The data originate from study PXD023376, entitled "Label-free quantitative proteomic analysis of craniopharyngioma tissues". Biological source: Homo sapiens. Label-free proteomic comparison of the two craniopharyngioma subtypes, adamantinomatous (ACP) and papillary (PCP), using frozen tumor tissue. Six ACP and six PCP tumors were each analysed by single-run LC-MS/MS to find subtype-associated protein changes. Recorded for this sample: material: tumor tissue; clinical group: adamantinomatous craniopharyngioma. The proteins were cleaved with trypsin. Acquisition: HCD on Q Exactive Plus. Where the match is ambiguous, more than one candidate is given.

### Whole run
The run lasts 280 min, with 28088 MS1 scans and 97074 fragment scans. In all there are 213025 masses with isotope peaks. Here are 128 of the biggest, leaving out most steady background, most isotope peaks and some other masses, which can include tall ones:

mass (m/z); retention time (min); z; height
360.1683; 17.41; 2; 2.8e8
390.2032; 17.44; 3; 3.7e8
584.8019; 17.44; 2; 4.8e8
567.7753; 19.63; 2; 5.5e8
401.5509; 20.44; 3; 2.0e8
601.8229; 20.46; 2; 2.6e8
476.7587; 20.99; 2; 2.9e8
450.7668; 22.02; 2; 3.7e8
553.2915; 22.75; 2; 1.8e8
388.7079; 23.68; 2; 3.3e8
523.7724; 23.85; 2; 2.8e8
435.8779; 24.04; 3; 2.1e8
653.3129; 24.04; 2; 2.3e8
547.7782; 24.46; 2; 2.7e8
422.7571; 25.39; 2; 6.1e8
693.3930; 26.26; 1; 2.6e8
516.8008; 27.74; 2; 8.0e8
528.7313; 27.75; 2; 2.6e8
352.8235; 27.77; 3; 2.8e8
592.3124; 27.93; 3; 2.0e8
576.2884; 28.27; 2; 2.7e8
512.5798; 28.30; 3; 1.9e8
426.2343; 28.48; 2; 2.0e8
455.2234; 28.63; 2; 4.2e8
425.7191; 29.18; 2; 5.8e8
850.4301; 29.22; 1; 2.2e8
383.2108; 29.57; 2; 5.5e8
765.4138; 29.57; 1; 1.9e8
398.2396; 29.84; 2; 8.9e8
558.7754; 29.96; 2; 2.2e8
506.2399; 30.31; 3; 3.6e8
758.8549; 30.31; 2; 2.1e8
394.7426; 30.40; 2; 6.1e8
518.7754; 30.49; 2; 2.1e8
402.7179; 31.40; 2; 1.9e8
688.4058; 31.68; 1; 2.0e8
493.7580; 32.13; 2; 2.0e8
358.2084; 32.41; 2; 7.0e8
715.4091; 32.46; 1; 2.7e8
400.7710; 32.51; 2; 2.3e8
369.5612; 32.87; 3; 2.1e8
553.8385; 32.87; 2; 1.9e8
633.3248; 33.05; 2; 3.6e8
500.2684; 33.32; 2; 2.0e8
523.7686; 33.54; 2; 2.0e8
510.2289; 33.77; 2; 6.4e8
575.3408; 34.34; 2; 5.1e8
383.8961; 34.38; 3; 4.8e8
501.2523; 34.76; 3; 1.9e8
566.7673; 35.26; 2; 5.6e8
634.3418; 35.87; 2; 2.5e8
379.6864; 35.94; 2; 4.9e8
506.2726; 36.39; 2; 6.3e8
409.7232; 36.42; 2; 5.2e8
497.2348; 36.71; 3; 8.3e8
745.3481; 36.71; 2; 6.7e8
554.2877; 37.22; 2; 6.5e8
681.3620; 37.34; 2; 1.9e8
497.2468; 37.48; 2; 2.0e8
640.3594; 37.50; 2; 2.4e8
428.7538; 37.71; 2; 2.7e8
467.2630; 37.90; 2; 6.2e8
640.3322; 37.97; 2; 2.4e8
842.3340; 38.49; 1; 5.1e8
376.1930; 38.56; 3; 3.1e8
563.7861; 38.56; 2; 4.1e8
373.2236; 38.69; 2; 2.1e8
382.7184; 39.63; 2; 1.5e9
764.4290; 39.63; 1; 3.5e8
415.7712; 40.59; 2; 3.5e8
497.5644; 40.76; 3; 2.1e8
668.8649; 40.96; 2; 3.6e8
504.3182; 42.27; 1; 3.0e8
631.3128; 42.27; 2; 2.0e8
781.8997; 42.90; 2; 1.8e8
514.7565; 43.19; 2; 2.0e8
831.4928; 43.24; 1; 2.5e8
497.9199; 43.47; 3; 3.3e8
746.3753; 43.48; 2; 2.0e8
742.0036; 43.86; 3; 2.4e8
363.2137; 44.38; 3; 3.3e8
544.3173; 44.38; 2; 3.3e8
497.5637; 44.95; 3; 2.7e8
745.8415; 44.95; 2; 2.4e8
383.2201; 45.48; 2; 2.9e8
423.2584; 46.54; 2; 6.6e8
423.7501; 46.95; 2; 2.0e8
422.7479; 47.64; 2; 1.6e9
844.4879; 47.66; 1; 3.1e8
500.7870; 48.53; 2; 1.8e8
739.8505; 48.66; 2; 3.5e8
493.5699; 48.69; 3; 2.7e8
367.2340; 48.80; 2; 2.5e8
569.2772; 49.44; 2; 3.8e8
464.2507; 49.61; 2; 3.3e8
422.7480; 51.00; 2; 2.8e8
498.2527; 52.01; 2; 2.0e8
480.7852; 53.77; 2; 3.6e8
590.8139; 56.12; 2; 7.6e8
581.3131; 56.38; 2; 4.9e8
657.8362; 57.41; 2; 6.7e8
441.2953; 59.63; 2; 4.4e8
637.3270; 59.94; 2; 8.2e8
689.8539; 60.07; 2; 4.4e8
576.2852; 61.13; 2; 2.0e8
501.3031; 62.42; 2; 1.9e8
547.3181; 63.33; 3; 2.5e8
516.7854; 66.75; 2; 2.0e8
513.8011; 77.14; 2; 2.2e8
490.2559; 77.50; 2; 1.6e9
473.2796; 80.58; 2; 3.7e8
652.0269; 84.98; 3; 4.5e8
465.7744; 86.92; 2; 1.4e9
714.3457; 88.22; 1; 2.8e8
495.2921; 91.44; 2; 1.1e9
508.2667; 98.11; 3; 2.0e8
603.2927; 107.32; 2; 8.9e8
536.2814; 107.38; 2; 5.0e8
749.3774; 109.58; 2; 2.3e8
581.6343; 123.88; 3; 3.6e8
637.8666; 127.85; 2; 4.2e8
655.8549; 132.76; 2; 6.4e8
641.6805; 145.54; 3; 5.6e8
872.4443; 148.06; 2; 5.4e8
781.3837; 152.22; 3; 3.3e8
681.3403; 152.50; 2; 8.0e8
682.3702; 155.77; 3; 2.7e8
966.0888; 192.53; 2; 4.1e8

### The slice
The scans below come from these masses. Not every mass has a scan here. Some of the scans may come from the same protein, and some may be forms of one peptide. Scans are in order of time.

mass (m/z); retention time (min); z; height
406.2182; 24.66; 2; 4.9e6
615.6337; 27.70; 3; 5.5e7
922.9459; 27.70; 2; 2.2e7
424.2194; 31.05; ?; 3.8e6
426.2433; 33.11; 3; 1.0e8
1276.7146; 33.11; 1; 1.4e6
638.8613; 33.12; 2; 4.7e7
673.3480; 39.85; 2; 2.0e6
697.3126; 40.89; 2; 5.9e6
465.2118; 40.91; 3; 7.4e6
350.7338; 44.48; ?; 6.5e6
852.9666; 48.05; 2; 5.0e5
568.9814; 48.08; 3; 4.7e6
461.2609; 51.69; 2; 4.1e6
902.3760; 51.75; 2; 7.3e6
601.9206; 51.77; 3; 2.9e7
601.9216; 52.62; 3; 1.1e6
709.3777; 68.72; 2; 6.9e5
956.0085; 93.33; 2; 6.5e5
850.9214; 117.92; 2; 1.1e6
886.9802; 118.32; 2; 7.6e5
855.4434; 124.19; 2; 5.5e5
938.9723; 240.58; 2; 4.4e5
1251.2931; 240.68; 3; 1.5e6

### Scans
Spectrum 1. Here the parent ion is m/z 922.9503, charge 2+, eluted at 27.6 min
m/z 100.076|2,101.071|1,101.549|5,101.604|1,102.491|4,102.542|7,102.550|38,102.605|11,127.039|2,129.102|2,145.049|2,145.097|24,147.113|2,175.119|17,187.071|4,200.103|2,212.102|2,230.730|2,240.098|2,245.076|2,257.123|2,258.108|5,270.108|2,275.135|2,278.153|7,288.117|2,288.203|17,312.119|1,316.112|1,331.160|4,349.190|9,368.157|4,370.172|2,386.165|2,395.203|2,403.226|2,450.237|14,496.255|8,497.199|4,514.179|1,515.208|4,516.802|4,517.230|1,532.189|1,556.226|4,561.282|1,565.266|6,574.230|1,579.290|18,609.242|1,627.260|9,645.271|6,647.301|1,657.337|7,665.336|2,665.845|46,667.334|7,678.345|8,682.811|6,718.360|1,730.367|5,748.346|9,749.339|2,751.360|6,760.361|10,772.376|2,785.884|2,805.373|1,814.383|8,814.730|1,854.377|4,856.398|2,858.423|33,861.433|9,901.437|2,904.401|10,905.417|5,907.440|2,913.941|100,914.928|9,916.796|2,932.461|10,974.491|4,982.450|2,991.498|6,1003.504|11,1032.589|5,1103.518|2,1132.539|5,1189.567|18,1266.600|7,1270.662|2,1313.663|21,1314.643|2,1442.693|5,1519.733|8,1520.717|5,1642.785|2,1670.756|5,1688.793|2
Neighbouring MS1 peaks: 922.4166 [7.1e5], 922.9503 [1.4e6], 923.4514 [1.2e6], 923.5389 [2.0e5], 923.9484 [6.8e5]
Rank 1: EGAQEPLEQQRPSGYR
P(correct): 0.99
Source protein: Immunoglobulin superfamily member 1 (IGSF1, Q8N6C5)
Matched peaks:
175.119	y1+
395.203	y3+
579.290	y5+
991.498	y8+
496.255	y8++
665.845	y11++
730.367	y12++
858.423	y15++
187.071	b2+
258.108	b3+
386.165	b4+
515.208	b5+
854.377	b8+
982.450	b9+
1266.600	b11+
1670.756	b15+
561.282	y5-H2O+
718.360	y6-NH3+
974.491	y8-NH3+
1103.518	y9-NH3+
1313.663	y11-NH3+
657.337	y11-NH3++
1442.693	y12-NH3+
785.884	y13-NH3++
240.098	b3-H2O+
368.157	b4-H2O+
497.199	b5-H2O+
1642.785	a15+
913.941	precursor-H2O++
200.103	int. AQ
257.123	int. QQ
101.071	Q immonium

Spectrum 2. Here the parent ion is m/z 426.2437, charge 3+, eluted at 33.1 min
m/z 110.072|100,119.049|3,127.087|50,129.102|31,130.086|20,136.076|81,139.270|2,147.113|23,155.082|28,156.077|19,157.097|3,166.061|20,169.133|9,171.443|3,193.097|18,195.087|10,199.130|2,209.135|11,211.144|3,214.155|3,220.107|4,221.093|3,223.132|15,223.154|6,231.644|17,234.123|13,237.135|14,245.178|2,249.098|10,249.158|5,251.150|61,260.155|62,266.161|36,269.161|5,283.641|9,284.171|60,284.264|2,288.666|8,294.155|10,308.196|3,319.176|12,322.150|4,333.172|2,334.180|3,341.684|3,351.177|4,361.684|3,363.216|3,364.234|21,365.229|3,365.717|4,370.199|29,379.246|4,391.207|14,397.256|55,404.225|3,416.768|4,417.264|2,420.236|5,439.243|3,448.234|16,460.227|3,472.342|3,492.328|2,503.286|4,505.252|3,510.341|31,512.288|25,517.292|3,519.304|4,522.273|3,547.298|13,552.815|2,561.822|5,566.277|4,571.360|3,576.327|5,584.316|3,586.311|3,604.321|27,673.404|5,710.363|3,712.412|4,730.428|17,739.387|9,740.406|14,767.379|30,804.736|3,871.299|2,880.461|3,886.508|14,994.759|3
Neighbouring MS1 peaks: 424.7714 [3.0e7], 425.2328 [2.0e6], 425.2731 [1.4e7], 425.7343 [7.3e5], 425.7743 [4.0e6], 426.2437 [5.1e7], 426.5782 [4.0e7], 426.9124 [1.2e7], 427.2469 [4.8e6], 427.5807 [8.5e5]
Rank 1: GPVHGVGYILHK
P(correct): 0.99
Source protein: Immunoglobulin superfamily member 1 (IGSF1, Q8N6C5)
Matched peaks:
147.113	y1+
284.171	y2+
397.256	y3+
199.130	y3++
510.341	y4+
673.404	y5+
730.428	y6+
365.717	y6++
886.508	y8+
512.288	y9++
561.822	y10++
155.082	b2+
391.207	b4+
448.234	b5+
547.298	b6+
604.321	b7+
767.379	b8+
880.461	b9+
129.102	y1-H2O+
130.086	y1-NH3+
266.161	y2-H2O+
379.246	y3-H2O+
492.328	y4-H2O+
586.311	b7-H2O+
127.087	a2+
363.216	a4+
519.304	a6+
576.327	a7+
739.387	a8+
420.236	precursor-H2O+++
157.097	int. GV
193.097	int. GY-CO
195.087	int. HG
221.093	int. GY
223.154	int. LH-CO
237.135	int. VH
251.150	int. LH
294.155	int. VHG
351.177	int. HGVG
364.234	int. ILH
110.072	H immonium
136.076	Y immonium

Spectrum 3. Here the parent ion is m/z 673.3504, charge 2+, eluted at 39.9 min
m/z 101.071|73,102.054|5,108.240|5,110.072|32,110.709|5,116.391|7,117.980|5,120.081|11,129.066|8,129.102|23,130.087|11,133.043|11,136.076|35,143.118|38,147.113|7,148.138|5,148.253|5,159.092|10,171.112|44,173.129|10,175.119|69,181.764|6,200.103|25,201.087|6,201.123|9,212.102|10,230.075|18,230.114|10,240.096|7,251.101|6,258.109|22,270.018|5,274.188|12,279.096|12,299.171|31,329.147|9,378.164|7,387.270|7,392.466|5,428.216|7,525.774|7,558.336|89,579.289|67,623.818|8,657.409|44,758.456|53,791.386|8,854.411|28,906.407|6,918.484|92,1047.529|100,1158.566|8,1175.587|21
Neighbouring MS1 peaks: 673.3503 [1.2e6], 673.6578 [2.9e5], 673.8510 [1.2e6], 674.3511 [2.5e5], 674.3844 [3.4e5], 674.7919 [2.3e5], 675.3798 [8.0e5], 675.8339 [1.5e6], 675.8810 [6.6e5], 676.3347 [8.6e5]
Rank 1: VAQEC[Carbamidomethyl]TVGNIVR
P(correct): 0.99
Source protein: Immunoglobulin superfamily member 1 (IGSF1, Q8N6C5)
Matched peaks:
175.119	y1+
274.188	y2+
387.270	y3+
558.336	y5+
657.409	y6+
758.456	y7+
918.484	y8+
1047.529	y9+
1175.587	y10+
623.818	y11++
171.112	b2+
299.171	b3+
428.216	b4+
1158.566	y10-NH3+
579.289	y10-H2O++
143.118	a2+
173.129	int. TV-CO
200.103	int. AQ
201.123	int. TV
230.114	int. QE-CO
240.096	int. QE-H2O
258.109	int. QE
329.147	int. AQE
101.071	Q immonium
102.054	E immonium
133.043	C(cam) immonium

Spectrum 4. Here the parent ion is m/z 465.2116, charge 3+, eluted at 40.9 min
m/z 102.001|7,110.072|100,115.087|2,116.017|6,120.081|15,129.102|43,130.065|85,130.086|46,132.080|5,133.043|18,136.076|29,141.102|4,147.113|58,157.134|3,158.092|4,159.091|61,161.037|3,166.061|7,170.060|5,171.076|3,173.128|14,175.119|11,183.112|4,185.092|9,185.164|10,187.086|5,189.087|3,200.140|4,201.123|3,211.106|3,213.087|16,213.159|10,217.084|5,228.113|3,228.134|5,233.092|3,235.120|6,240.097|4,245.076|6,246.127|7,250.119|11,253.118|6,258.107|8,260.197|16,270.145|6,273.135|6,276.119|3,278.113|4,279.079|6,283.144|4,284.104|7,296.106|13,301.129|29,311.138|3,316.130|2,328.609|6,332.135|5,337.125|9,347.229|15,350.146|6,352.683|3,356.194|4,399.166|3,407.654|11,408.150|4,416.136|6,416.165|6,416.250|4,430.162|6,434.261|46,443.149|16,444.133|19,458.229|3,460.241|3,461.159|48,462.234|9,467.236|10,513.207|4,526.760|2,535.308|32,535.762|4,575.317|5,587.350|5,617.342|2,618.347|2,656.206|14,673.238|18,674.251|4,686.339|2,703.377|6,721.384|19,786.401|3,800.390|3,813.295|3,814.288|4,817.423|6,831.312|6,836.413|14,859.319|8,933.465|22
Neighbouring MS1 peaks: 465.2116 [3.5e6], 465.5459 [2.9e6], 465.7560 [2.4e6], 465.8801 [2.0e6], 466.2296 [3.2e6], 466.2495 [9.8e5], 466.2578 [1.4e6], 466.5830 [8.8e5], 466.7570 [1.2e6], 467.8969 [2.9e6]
Rank 1: C[Carbamidomethyl]YHPDWTSSIK
P(correct): 0.99
Source protein: Immunoglobulin superfamily member 1 (IGSF1, Q8N6C5)
Matched peaks:
147.113	y1+
260.197	y2+
347.229	y3+
434.261	y4+
535.308	y5+
721.384	y6+
836.413	y7+
933.465	y8+
467.236	y8++
535.762	y9++
461.159	b3+
673.238	b5+
337.125	b5++
859.319	b6+
430.162	b6++
129.102	y1-H2O+
130.086	y1-NH3+
416.250	y4-H2O+
703.377	y6-H2O+
352.683	y6-NH3++
458.229	y8-H2O++
526.760	y9-H2O++
443.149	b3-H2O+
133.043	a1+
296.106	a2+
171.076	int. TS-H2O
173.128	int. SI-CO
183.112	int. SI-H2O
185.092	int. PD-CO
189.087	int. TS
201.123	int. SI
213.087	int. PD
235.120	int. HP
258.107	int. TSS-H2O
273.135	int. YH-CO
276.119	int. TSS
301.129	int. YH
350.146	int. HPD
399.166	int. PDW
513.207	int. YHPD
110.072	H immonium
136.076	Y immonium
159.091	W immonium

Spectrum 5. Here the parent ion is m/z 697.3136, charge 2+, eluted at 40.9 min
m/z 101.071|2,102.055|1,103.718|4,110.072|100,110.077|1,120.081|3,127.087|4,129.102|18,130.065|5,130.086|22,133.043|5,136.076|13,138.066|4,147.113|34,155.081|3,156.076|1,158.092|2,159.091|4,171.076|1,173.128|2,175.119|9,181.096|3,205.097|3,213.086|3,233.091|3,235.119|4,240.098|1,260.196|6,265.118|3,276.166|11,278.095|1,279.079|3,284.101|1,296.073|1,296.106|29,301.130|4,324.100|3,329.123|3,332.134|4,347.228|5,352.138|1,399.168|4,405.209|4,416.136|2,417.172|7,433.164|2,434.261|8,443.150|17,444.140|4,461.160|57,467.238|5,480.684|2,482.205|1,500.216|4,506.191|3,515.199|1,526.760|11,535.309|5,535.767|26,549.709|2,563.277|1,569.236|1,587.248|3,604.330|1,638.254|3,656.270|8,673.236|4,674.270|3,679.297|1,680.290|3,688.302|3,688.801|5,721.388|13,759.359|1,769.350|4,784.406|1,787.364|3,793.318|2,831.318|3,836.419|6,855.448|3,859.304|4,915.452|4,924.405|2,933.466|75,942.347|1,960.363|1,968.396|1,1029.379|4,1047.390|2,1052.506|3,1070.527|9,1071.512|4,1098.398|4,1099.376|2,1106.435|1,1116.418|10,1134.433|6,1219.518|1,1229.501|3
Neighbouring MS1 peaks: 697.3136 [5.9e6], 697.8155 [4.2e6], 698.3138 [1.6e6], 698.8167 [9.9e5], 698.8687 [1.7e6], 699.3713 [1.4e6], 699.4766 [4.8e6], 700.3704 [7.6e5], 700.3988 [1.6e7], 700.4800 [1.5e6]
Same neutral mass as scan 4, at another charge and at about the same time. Recurring here: that scan's y3+, y4+, y5+, y6+, y7+, y8+, y8++ and y9++.
Rank 1: C[Carbamidomethyl]YHPDWTSSIK
P(correct): 0.99
Source protein: Immunoglobulin superfamily member 1 (IGSF1, Q8N6C5)
Matched peaks:
147.113	y1+
260.196	y2+
347.228	y3+
434.261	y4+
535.309	y5+
721.388	y6+
836.419	y7+
933.466	y8+
467.238	y8++
1070.527	y9+
535.767	y9++
324.100	b2+
461.160	b3+
673.236	b5+
960.363	b7+
480.684	b7++
1047.390	b8+
1134.433	b9+
129.102	y1-H2O+
130.086	y1-NH3+
915.452	y8-H2O+
1052.506	y9-H2O+
526.760	y9-H2O++
443.150	b3-H2O+
942.347	b7-H2O+
1029.379	b8-H2O+
515.199	b8-H2O++
1116.418	b9-H2O+
1229.501	b10-H2O+
133.043	a1+
296.106	a2+
433.164	a3+
1106.435	a9+
688.302	precursor-H2O++
688.801	precursor-NH3++
213.086	int. PD
235.119	int. HP
301.130	int. YH
399.168	int. PDW
500.216	int. PDWT
587.248	int. PDWTS
110.072	H immonium
136.076	Y immonium
159.091	W immonium

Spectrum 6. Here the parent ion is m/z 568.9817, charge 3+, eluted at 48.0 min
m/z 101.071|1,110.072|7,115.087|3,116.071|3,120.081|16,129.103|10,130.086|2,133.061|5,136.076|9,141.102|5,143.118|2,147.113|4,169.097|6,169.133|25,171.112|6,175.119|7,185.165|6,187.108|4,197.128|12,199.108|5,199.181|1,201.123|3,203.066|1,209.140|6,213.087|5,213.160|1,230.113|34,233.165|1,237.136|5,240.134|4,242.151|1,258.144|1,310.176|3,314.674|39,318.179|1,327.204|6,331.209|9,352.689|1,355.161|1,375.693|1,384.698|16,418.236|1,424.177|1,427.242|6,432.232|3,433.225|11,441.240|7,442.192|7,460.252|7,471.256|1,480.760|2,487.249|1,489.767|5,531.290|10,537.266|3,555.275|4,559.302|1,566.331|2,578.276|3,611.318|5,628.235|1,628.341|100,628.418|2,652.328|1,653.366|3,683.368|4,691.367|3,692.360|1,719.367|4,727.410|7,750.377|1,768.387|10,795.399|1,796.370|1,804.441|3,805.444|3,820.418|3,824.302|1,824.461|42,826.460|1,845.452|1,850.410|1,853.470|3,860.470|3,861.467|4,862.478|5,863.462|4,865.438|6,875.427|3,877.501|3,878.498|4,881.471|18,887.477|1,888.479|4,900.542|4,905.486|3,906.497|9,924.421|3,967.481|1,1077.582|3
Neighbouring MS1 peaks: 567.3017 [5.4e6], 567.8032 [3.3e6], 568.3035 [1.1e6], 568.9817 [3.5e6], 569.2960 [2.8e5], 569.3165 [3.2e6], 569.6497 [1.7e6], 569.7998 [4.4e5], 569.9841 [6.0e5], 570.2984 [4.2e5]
Rank 1: PTKPAASDLPVPAEGVR
P(correct): 0.99
Source protein: Caldesmon (CALD1, Q05682)
Matched peaks:
175.119	y1+
331.209	y3+
460.252	y4+
531.290	y5+
628.341	y6+
314.674	y6++
727.410	y7+
824.461	y8+
804.441	y16++
199.108	b2+
327.204	b3+
566.331	b6+
653.366	b7+
768.387	b8+
384.698	b8++
881.471	b9+
441.240	b9++
489.767	b10++
611.318	y6-NH3+
310.176	b3-NH3+
318.179	b7-H2O++
750.377	b8-H2O+
375.693	b8-H2O++
863.462	b9-H2O+
432.232	b9-H2O++
480.760	b10-H2O++
171.112	a2+
141.102	int. PA-CO
169.097	int. PA
169.133	int. PV-CO
197.128	int. PV
203.066	int. SD
230.113	int. AAS
240.134	int. PAA
355.161	int. PAEG
442.192	int. PAASD
555.275	int. PAASDL

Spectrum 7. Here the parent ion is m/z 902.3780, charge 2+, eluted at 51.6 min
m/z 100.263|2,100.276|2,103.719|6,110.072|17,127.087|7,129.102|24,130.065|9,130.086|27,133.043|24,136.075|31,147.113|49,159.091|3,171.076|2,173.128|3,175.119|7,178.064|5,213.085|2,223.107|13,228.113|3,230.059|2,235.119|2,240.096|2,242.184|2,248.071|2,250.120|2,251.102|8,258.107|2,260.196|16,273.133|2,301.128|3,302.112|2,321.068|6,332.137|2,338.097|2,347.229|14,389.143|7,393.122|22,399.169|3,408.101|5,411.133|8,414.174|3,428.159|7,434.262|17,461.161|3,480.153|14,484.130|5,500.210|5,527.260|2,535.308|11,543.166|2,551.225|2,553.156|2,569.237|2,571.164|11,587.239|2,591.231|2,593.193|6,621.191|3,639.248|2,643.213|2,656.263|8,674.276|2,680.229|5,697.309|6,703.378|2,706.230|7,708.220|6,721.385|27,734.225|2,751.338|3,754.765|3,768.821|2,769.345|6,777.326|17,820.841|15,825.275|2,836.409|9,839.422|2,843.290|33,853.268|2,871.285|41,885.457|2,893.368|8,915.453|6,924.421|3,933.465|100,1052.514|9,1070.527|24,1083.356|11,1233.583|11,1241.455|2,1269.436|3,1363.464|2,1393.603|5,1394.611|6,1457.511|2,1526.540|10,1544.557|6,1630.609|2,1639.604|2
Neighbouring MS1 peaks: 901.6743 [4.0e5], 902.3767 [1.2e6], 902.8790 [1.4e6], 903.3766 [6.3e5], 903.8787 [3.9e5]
Compared with scan 4, the neutral mass is about 410.13 Da heavier. Shared peaks include scan 4's y1+, y2+, y3+, y4+, y5+, y6+, y7+ and y8+. Moved by the same mass: that scan's b3+ to 871.285 (b6+ here), b5+ to 1083.356 (b8+ here), b6+ to 1269.436 (b9+ here).
Rank 1: YSC[Carbamidomethyl]C[Carbamidomethyl]YHPDWTSSIK
P(correct): 0.99
Source protein: Immunoglobulin superfamily member 1 (IGSF1, Q8N6C5)
Matched peaks:
147.113	y1+
260.196	y2+
347.229	y3+
434.262	y4+
535.308	y5+
721.385	y6+
836.409	y7+
933.465	y8+
1070.527	y9+
1233.583	y10+
1393.603	y11+
697.309	y11++
777.326	y12++
820.841	y13++
251.102	b2+
411.133	b3+
571.164	b4+
734.225	b5+
871.285	b6+
1083.356	b8+
1269.436	b9+
1457.511	b11+
1544.557	b12+
129.102	y1-H2O+
130.086	y1-NH3+
242.184	y2-H2O+
703.378	y6-H2O+
915.453	y8-H2O+
1052.514	y9-H2O+
527.260	y9-NH3++
768.821	y12-NH3++
393.122	b3-H2O+
553.156	b4-H2O+
853.268	b6-H2O+
1526.540	b12-H2O+
1639.604	b13-H2O+
223.107	a2+
543.166	a4+
706.230	a5+
843.290	a6+
893.368	precursor-H2O++
213.085	int. PD
230.059	int. SC[Carbamidomethyl]-H2O
235.119	int. HP
248.071	int. SC[Carbamidomethyl]
273.133	int. YH-CO
301.128	int. YH
302.112	int. DW
321.068	int. C[Carbamidomethyl]C[Carbamidomethyl]
408.101	int. SC[Carbamidomethyl]C[Carbamidomethyl]
461.161	int. C[Carbamidomethyl]YH
484.130	int. C[Carbamidomethyl]C[Carbamidomethyl]Y
500.210	int. PDWT
621.191	int. C[Carbamidomethyl]C[Carbamidomethyl]YH
674.276	int. PDWTSS
110.072	H immonium
133.043	C(cam) immonium
136.075	Y immonium
159.091	W immonium
1394.611	y11+ isotope

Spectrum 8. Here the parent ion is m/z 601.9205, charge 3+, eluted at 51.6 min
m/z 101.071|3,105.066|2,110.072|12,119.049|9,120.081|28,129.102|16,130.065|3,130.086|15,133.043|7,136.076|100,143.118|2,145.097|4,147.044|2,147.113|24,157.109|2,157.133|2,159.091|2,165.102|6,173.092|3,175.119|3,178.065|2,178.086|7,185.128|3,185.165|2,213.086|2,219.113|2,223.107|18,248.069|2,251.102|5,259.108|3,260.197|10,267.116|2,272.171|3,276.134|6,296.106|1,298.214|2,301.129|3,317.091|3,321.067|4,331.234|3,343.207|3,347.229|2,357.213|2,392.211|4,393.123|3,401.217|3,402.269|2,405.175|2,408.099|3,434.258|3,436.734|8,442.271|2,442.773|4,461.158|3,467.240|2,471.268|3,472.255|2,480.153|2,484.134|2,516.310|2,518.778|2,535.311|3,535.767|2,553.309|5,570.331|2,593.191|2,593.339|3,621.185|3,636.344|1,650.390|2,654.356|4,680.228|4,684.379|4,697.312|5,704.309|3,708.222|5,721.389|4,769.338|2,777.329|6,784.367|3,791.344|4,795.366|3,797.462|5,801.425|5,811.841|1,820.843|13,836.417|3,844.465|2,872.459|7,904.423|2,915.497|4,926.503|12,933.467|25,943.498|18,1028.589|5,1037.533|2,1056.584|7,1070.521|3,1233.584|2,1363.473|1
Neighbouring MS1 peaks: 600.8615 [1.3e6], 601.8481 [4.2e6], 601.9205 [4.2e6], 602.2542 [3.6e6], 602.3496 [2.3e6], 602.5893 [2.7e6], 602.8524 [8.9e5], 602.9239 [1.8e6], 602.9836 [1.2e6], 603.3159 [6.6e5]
Same neutral mass as scan 7, in a different charge state and at about the same time. The peaks in common include scan 7's y6+, y7+, y8+, y9+, y10+, y11++, y12++ and y13++.
Rank 1: YSC[Carbamidomethyl]C[Carbamidomethyl]YHPDWTSSIK
P(correct): 0.99
Source protein: Immunoglobulin superfamily member 1 (IGSF1, Q8N6C5)
Matched peaks:
147.113	y1+
260.197	y2+
347.229	y3+
434.258	y4+
535.311	y5+
721.389	y6+
836.417	y7+
933.467	y8+
467.240	y8++
1070.521	y9+
535.767	y9++
1233.584	y10+
697.312	y11++
777.329	y12++
820.843	y13++
251.102	b2+
129.102	y1-H2O+
130.086	y1-NH3+
811.841	y13-H2O++
393.123	b3-H2O+
223.107	a2+
213.086	int. PD
248.069	int. SC[Carbamidomethyl]
301.129	int. YH
321.067	int. C[Carbamidomethyl]C[Carbamidomethyl]
408.099	int. SC[Carbamidomethyl]C[Carbamidomethyl]
461.158	int. C[Carbamidomethyl]YH
484.134	int. C[Carbamidomethyl]C[Carbamidomethyl]Y
110.072	H immonium
133.043	C(cam) immonium
136.076	Y immonium
159.091	W immonium
Another precursor seems to contribute: RIPADTFAALK (2+), giving y3+ 331.234, y4+ 402.269, b5+ 553.309, y6+ 650.390, b6+ 654.356, b7+ 801.425, b8+ 872.459, b9+ 943.498, b10+ 1056.584

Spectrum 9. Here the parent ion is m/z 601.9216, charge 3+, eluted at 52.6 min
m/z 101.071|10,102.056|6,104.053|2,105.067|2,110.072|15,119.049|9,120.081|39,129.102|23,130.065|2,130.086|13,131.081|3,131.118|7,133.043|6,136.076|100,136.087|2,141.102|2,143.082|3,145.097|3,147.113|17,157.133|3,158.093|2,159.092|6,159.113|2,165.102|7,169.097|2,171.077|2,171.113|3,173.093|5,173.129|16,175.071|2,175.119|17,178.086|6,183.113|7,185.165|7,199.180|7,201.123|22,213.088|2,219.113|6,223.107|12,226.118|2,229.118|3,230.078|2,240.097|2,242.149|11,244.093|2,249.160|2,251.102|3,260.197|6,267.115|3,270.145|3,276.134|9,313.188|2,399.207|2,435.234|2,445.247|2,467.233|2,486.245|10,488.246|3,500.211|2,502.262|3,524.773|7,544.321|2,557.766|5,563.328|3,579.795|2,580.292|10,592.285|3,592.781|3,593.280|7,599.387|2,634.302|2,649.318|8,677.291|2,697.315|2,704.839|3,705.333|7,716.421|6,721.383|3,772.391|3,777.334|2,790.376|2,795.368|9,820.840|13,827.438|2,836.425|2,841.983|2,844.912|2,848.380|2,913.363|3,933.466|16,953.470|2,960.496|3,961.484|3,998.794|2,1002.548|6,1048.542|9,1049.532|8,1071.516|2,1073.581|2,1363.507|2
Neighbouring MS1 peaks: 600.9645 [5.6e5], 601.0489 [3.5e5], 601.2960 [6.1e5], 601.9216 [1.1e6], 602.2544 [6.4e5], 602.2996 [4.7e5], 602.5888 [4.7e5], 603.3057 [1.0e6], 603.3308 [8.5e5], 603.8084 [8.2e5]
Same neutral mass as scan 7, at another charge. Recurring here: that scan's y1+, y2+, y6+, y7+, y8+, y11++, y12++ and y13++.
Rank 1: YSC[Carbamidomethyl]C[Carbamidomethyl]YHPDWTSSIK
P(correct): 0.99
Source protein: Immunoglobulin superfamily member 1 (IGSF1, Q8N6C5)
Matched peaks:
147.113	y1+
260.197	y2+
721.383	y6+
836.425	y7+
933.466	y8+
467.233	y8++
697.315	y11++
777.334	y12++
820.840	y13++
251.102	b2+
129.102	y1-H2O+
130.086	y1-NH3+
223.107	a2+
500.211	int. PDWT
110.072	H immonium
133.043	C(cam) immonium
136.076	Y immonium
159.092	W immonium

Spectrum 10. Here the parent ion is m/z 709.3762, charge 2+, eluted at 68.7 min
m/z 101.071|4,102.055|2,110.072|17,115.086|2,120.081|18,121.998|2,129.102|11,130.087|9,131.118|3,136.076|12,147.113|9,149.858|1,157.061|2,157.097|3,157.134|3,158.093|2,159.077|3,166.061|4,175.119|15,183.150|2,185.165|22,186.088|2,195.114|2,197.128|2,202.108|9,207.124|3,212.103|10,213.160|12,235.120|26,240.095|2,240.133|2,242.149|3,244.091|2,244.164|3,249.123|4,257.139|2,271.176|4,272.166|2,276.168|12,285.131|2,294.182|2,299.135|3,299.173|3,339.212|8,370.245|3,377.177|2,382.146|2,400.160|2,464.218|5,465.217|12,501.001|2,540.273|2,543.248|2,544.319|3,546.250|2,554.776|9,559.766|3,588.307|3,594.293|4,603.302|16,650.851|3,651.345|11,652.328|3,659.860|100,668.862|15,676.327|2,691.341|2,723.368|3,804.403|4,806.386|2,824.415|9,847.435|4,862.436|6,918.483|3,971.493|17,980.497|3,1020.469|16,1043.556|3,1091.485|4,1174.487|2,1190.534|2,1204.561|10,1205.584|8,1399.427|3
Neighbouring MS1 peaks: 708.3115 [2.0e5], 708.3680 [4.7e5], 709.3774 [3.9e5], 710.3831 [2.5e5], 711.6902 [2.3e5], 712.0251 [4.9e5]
Rank 1: VIPHFTATADAFK
P(correct): 0.99
Source protein: Protein disulfide-isomerase A5 (PDIA5, Q14554)
Matched peaks:
147.113	y1+
294.182	y2+
652.328	y6+
723.368	y7+
824.415	y8+
971.493	y9+
554.776	y10++
603.302	y11++
213.160	b2+
129.102	y1-H2O+
130.087	y1-NH3+
594.293	y11-H2O++
185.165	a2+
110.072	H immonium
120.081	F immonium

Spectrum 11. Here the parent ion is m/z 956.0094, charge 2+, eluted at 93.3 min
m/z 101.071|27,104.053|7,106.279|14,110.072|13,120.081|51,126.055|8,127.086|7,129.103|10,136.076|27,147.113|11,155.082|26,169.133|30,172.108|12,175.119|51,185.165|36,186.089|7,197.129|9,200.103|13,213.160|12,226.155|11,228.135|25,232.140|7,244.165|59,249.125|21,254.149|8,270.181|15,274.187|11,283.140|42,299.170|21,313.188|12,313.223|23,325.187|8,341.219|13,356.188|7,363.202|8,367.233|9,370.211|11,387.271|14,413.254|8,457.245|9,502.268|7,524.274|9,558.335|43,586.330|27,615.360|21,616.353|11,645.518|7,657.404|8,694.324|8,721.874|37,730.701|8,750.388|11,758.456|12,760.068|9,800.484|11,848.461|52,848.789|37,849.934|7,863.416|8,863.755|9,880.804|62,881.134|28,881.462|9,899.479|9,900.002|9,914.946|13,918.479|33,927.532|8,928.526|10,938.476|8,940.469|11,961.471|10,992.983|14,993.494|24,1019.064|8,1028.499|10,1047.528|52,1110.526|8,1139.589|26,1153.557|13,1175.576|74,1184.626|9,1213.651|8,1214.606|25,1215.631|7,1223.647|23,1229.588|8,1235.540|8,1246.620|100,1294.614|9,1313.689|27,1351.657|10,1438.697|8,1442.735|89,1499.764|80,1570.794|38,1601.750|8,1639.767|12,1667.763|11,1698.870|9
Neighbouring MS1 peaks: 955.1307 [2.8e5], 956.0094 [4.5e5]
Relative to scan 3, this peptide measures about 565.32 Da heavier. Recurring here: scan 3's y2+, y3+, y5+, y6+, y7+, y8+, y9+ and y10+.
Rank 1: LVGAAGPVAQEC[Carbamidomethyl]TVGNIVR
P(correct): 0.99
Source protein: Immunoglobulin superfamily member 1 (IGSF1, Q8N6C5)
Matched peaks:
175.119	y1+
274.187	y2+
387.271	y3+
558.335	y5+
657.404	y6+
758.456	y7+
918.479	y8+
1047.528	y9+
524.274	y9++
1175.576	y10+
1246.620	y11+
1442.735	y13+
721.874	y13++
1499.764	y14+
750.388	y14++
1570.794	y15+
1698.870	y17+
849.934	y17++
899.479	y18++
213.160	b2+
270.181	b3+
341.219	b4+
1153.557	b12+
1229.588	y11-NH3+
185.165	a2+
313.223	a4+
200.103	int. GAA
228.135	int. VGA
254.149	int. GPV
299.170	int. VAQ
325.187	int. AGPV
101.071	Q immonium

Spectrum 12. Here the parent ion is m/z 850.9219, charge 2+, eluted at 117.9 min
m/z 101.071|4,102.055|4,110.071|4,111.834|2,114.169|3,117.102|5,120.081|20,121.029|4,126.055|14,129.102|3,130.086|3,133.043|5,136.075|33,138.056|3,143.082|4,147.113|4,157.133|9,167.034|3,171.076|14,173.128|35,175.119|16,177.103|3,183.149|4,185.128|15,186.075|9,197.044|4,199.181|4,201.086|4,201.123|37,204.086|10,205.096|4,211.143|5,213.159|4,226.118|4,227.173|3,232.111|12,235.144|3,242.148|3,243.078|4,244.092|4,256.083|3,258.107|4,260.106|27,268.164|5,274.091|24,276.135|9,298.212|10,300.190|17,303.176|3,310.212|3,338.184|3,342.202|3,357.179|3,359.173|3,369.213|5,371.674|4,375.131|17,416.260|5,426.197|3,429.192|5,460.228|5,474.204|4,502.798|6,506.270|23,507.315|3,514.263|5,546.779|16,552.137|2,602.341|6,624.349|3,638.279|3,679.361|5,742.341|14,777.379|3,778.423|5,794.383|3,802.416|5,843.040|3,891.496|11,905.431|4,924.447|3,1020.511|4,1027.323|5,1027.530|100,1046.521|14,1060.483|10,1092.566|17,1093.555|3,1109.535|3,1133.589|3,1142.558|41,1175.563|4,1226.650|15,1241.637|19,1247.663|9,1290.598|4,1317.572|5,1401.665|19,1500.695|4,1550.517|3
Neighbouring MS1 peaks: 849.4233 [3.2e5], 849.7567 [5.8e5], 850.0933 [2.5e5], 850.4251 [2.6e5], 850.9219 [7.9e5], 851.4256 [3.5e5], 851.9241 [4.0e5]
Rank 1: SIVC[Carbamidomethyl]VDPQAEWIQR
P(correct): 0.99
Source protein: C-X-C motif chemokine 13 (CXCL13, O43927)
Matched peaks:
175.119	y1+
303.176	y2+
416.260	y3+
602.341	y4+
802.416	y6+
1027.530	y8+
514.263	y8++
1142.558	y9+
1241.637	y10+
1401.665	y11+
201.123	b2+
300.190	b3+
460.228	b4+
742.341	y12-NH3++
173.128	a2+
359.173	int. VC[Carbamidomethyl]V
375.131	int. C[Carbamidomethyl]VD
426.197	int. PQAE
474.204	int. VC[Carbamidomethyl]VD
101.071	Q immonium
102.055	E immonium
133.043	C(cam) immonium

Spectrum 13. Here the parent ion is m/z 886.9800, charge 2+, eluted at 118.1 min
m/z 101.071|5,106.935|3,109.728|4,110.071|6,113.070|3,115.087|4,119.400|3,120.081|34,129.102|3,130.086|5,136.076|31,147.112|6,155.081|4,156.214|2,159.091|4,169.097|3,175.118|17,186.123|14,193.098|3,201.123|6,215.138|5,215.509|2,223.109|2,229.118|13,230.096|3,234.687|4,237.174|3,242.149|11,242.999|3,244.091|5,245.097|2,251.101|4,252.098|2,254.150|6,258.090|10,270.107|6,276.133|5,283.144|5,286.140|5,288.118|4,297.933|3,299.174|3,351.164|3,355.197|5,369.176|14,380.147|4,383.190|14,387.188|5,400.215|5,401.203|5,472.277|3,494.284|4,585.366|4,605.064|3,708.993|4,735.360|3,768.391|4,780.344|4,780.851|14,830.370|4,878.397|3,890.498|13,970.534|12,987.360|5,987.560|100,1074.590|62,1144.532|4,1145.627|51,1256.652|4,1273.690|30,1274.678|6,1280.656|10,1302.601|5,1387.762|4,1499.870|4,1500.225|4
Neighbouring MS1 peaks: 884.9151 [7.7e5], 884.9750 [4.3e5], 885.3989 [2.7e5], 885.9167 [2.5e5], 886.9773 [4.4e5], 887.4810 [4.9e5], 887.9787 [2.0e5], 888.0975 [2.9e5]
Rank 1: VEGTLQASPPGYLTALR
P(correct): 0.99
Source protein: Ectonucleoside triphosphate diphosphohydrolase 6 (ENTPD6, O75354)
Matched peaks:
175.118	y1+
890.498	y8+
987.560	y9+
494.284	y9++
1074.590	y10+
1145.627	y11+
1273.690	y12+
229.118	b2+
286.140	b3+
387.188	b4+
970.534	y9-NH3+
1256.652	y12-NH3+
369.176	b4-H2O+
768.391	b8-H2O+
201.123	a2+
155.081	int. PG
215.138	int. TL
242.149	int. LQ
270.107	int. EGT-H2O
288.118	int. EGT
400.215	int. GTLQ
401.203	int. EGTL
101.071	Q immonium
136.076	Y immonium

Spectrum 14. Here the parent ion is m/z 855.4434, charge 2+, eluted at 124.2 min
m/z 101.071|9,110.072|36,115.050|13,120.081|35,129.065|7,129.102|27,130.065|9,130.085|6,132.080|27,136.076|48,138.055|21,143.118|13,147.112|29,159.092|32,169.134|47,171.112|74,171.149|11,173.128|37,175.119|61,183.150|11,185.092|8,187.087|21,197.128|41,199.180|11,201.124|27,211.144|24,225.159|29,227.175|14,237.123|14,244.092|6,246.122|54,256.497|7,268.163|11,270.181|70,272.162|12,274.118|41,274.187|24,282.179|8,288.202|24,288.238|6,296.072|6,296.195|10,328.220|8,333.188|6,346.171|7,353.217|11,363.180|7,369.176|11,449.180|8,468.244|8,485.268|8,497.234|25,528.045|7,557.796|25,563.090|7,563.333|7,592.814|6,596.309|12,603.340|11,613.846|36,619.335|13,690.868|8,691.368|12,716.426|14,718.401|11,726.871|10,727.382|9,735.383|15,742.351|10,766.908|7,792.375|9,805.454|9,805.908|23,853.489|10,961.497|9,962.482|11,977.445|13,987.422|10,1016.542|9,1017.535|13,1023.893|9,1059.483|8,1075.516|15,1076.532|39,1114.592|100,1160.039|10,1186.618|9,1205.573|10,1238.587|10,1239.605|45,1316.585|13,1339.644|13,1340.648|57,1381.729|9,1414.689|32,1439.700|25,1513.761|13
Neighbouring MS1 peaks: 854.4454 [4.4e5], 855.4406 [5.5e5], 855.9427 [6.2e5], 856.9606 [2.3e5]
Rank 1: VPVGDQPPDIEFQIR
P(correct): 0.99
Source protein: Dynamin-1 (DNM1, Q05193)
Matched peaks:
175.119	y1+
288.202	y2+
563.333	y4+
805.454	y6+
1017.535	y8+
1114.592	y9+
557.796	y9++
1414.689	y12+
1513.761	y13+
805.908	y14++
197.128	b2+
296.195	b3+
353.217	b4+
468.244	b5+
1340.648	y11-NH3+
169.134	a2+
369.176	int. PVGD
497.234	int. PVGDQ
101.071	Q immonium
120.081	F immonium

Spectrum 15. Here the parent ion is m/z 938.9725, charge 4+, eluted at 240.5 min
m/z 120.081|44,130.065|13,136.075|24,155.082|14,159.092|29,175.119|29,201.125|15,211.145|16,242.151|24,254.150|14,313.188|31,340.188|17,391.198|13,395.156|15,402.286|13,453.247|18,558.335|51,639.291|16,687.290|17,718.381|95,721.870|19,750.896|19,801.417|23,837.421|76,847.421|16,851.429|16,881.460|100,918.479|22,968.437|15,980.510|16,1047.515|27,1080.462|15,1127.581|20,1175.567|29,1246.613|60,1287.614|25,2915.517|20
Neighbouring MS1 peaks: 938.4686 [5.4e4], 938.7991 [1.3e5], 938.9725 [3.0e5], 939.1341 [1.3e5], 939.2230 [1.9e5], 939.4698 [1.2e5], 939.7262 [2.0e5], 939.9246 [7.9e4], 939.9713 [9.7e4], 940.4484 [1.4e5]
Rank 1: LQAYPDIWSEPSDPLELVGAAGPVAQEC[Carbamidomethyl]TVGNIVR selected as M+1
P(correct): 0.90
Source protein: Immunoglobulin superfamily member 1 (IGSF1, Q8N6C5)
Matched peaks:
175.119	y1+
558.335	y5+
918.479	y8+
1047.515	y9+
1175.567	y10+
1246.613	y11+
721.870	y13++
242.151	b2+
313.188	b3+
801.417	b7+
254.150	int. GPV
340.188	int. PLE
136.075	Y immonium
159.092	W immonium

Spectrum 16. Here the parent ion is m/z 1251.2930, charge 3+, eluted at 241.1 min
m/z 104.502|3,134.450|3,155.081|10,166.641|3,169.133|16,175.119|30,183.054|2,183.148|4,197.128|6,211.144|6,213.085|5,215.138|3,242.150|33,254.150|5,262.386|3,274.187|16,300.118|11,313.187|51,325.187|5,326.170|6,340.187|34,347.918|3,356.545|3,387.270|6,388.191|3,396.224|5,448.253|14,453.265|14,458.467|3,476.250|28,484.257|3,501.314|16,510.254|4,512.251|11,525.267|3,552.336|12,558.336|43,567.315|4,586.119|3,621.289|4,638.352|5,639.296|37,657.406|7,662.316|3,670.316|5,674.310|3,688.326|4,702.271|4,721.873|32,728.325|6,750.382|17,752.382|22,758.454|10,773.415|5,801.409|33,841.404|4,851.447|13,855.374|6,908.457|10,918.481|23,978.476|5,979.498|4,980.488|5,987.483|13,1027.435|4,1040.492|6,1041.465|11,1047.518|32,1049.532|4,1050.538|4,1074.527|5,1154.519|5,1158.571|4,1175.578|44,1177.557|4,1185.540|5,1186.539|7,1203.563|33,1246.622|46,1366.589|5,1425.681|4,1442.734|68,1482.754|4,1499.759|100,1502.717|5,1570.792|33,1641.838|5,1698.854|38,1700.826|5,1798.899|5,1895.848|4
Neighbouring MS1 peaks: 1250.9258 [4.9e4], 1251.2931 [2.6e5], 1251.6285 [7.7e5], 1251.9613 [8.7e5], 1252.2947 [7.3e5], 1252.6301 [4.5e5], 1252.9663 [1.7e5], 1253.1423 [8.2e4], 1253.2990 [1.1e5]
Against scan 11, the neutral mass is about 1840.85 Da heavier. The peaks in common include that scan's y10+, y11+, y13+, y13++, y14+, y14++, y15+ and y17+.
Rank 1: LQAYPDIWSEPSDPLELVGAAGPVAQEC[Carbamidomethyl]TVGNIVR
P(correct): 0.99
Source protein: Immunoglobulin superfamily member 1 (IGSF1, Q8N6C5)
Matched peaks:
175.119	y1+
274.187	y2+
387.270	y3+
501.314	y4+
558.336	y5+
657.406	y6+
758.454	y7+
918.481	y8+
1047.518	y9+
1175.578	y10+
1246.622	y11+
1442.734	y13+
721.873	y13++
1499.759	y14+
750.382	y14++
1570.792	y15+
1641.838	y16+
1698.854	y17+
242.150	b2+
313.187	b3+
476.250	b4+
688.326	b6+
801.409	b7+
987.483	b8+
1074.527	b9+
1203.563	b10+
1158.571	y10-NH3+
1482.754	y14-NH3+
670.316	b6-H2O+
1185.540	b10-H2O+
1186.539	b10-NH3+
448.253	a4+
773.415	a7+
155.081	int. GP
169.133	int. PV-CO
183.148	int. PL-CO
197.128	int. PV
211.144	int. PL
213.085	int. PD
254.150	int. GPV
300.118	int. PSD
325.187	int. AGPV
326.170	int. PDI
340.187	int. PLE
396.224	int. PVAQ
510.254	int. PSDPL
512.251	int. PDIW
525.267	int. PVAQE
552.336	int. PLELV
639.296	int. PSDPLE
728.325	int. PDIWSE

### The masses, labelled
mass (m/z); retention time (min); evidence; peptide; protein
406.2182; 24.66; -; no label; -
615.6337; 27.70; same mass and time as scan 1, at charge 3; EGAQEPLEQQRPSGYR; IGSF1
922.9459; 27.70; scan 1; EGAQEPLEQQRPSGYR; IGSF1
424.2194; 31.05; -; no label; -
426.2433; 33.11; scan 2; GPVHGVGYILHK; IGSF1
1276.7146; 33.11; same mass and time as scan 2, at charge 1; GPVHGVGYILHK; IGSF1
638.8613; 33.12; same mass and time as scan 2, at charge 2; GPVHGVGYILHK; IGSF1
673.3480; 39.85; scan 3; VAQEC[Carbamidomethyl]TVGNIVR; IGSF1
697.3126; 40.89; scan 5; C[Carbamidomethyl]YHPDWTSSIK; IGSF1
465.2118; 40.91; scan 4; C[Carbamidomethyl]YHPDWTSSIK; IGSF1
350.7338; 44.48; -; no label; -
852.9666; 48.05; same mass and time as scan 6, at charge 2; PTKPAASDLPVPAEGVR; CALD1
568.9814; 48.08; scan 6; PTKPAASDLPVPAEGVR; CALD1
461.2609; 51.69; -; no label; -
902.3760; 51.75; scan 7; YSC[Carbamidomethyl]C[Carbamidomethyl]YHPDWTSSIK; IGSF1
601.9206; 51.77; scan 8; YSC[Carbamidomethyl]C[Carbamidomethyl]YHPDWTSSIK; IGSF1
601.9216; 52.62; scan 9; YSC[Carbamidomethyl]C[Carbamidomethyl]YHPDWTSSIK; IGSF1
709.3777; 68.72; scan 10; VIPHFTATADAFK; PDIA5
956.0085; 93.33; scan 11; LVGAAGPVAQEC[Carbamidomethyl]TVGNIVR; IGSF1
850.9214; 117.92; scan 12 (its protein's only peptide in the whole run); SIVC[Carbamidomethyl]VDPQAEWIQR; CXCL13 (rests on one peptide)
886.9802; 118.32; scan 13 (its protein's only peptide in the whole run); VEGTLQASPPGYLTALR; ENTPD6 (rests on one peptide)
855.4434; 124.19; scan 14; VPVGDQPPDIEFQIR; DNM1
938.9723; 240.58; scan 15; LQAYPDIWSEPSDPLELVGAAGPVAQEC[Carbamidomethyl]TVGNIVR selected as M+1; IGSF1
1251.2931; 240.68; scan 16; LQAYPDIWSEPSDPLELVGAAGPVAQEC[Carbamidomethyl]TVGNIVR; IGSF1

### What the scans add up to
- Scans 1, 2, 3, 4, 5, 7, 8, 9, 11, 15 and 16: 7 peptides of Immunoglobulin superfamily member 1 (IGSF1, Q8N6C5). These scans cover residues 993-1004, 1036-1049, 1101-1116 and 1230-1264 of its 1336 residues.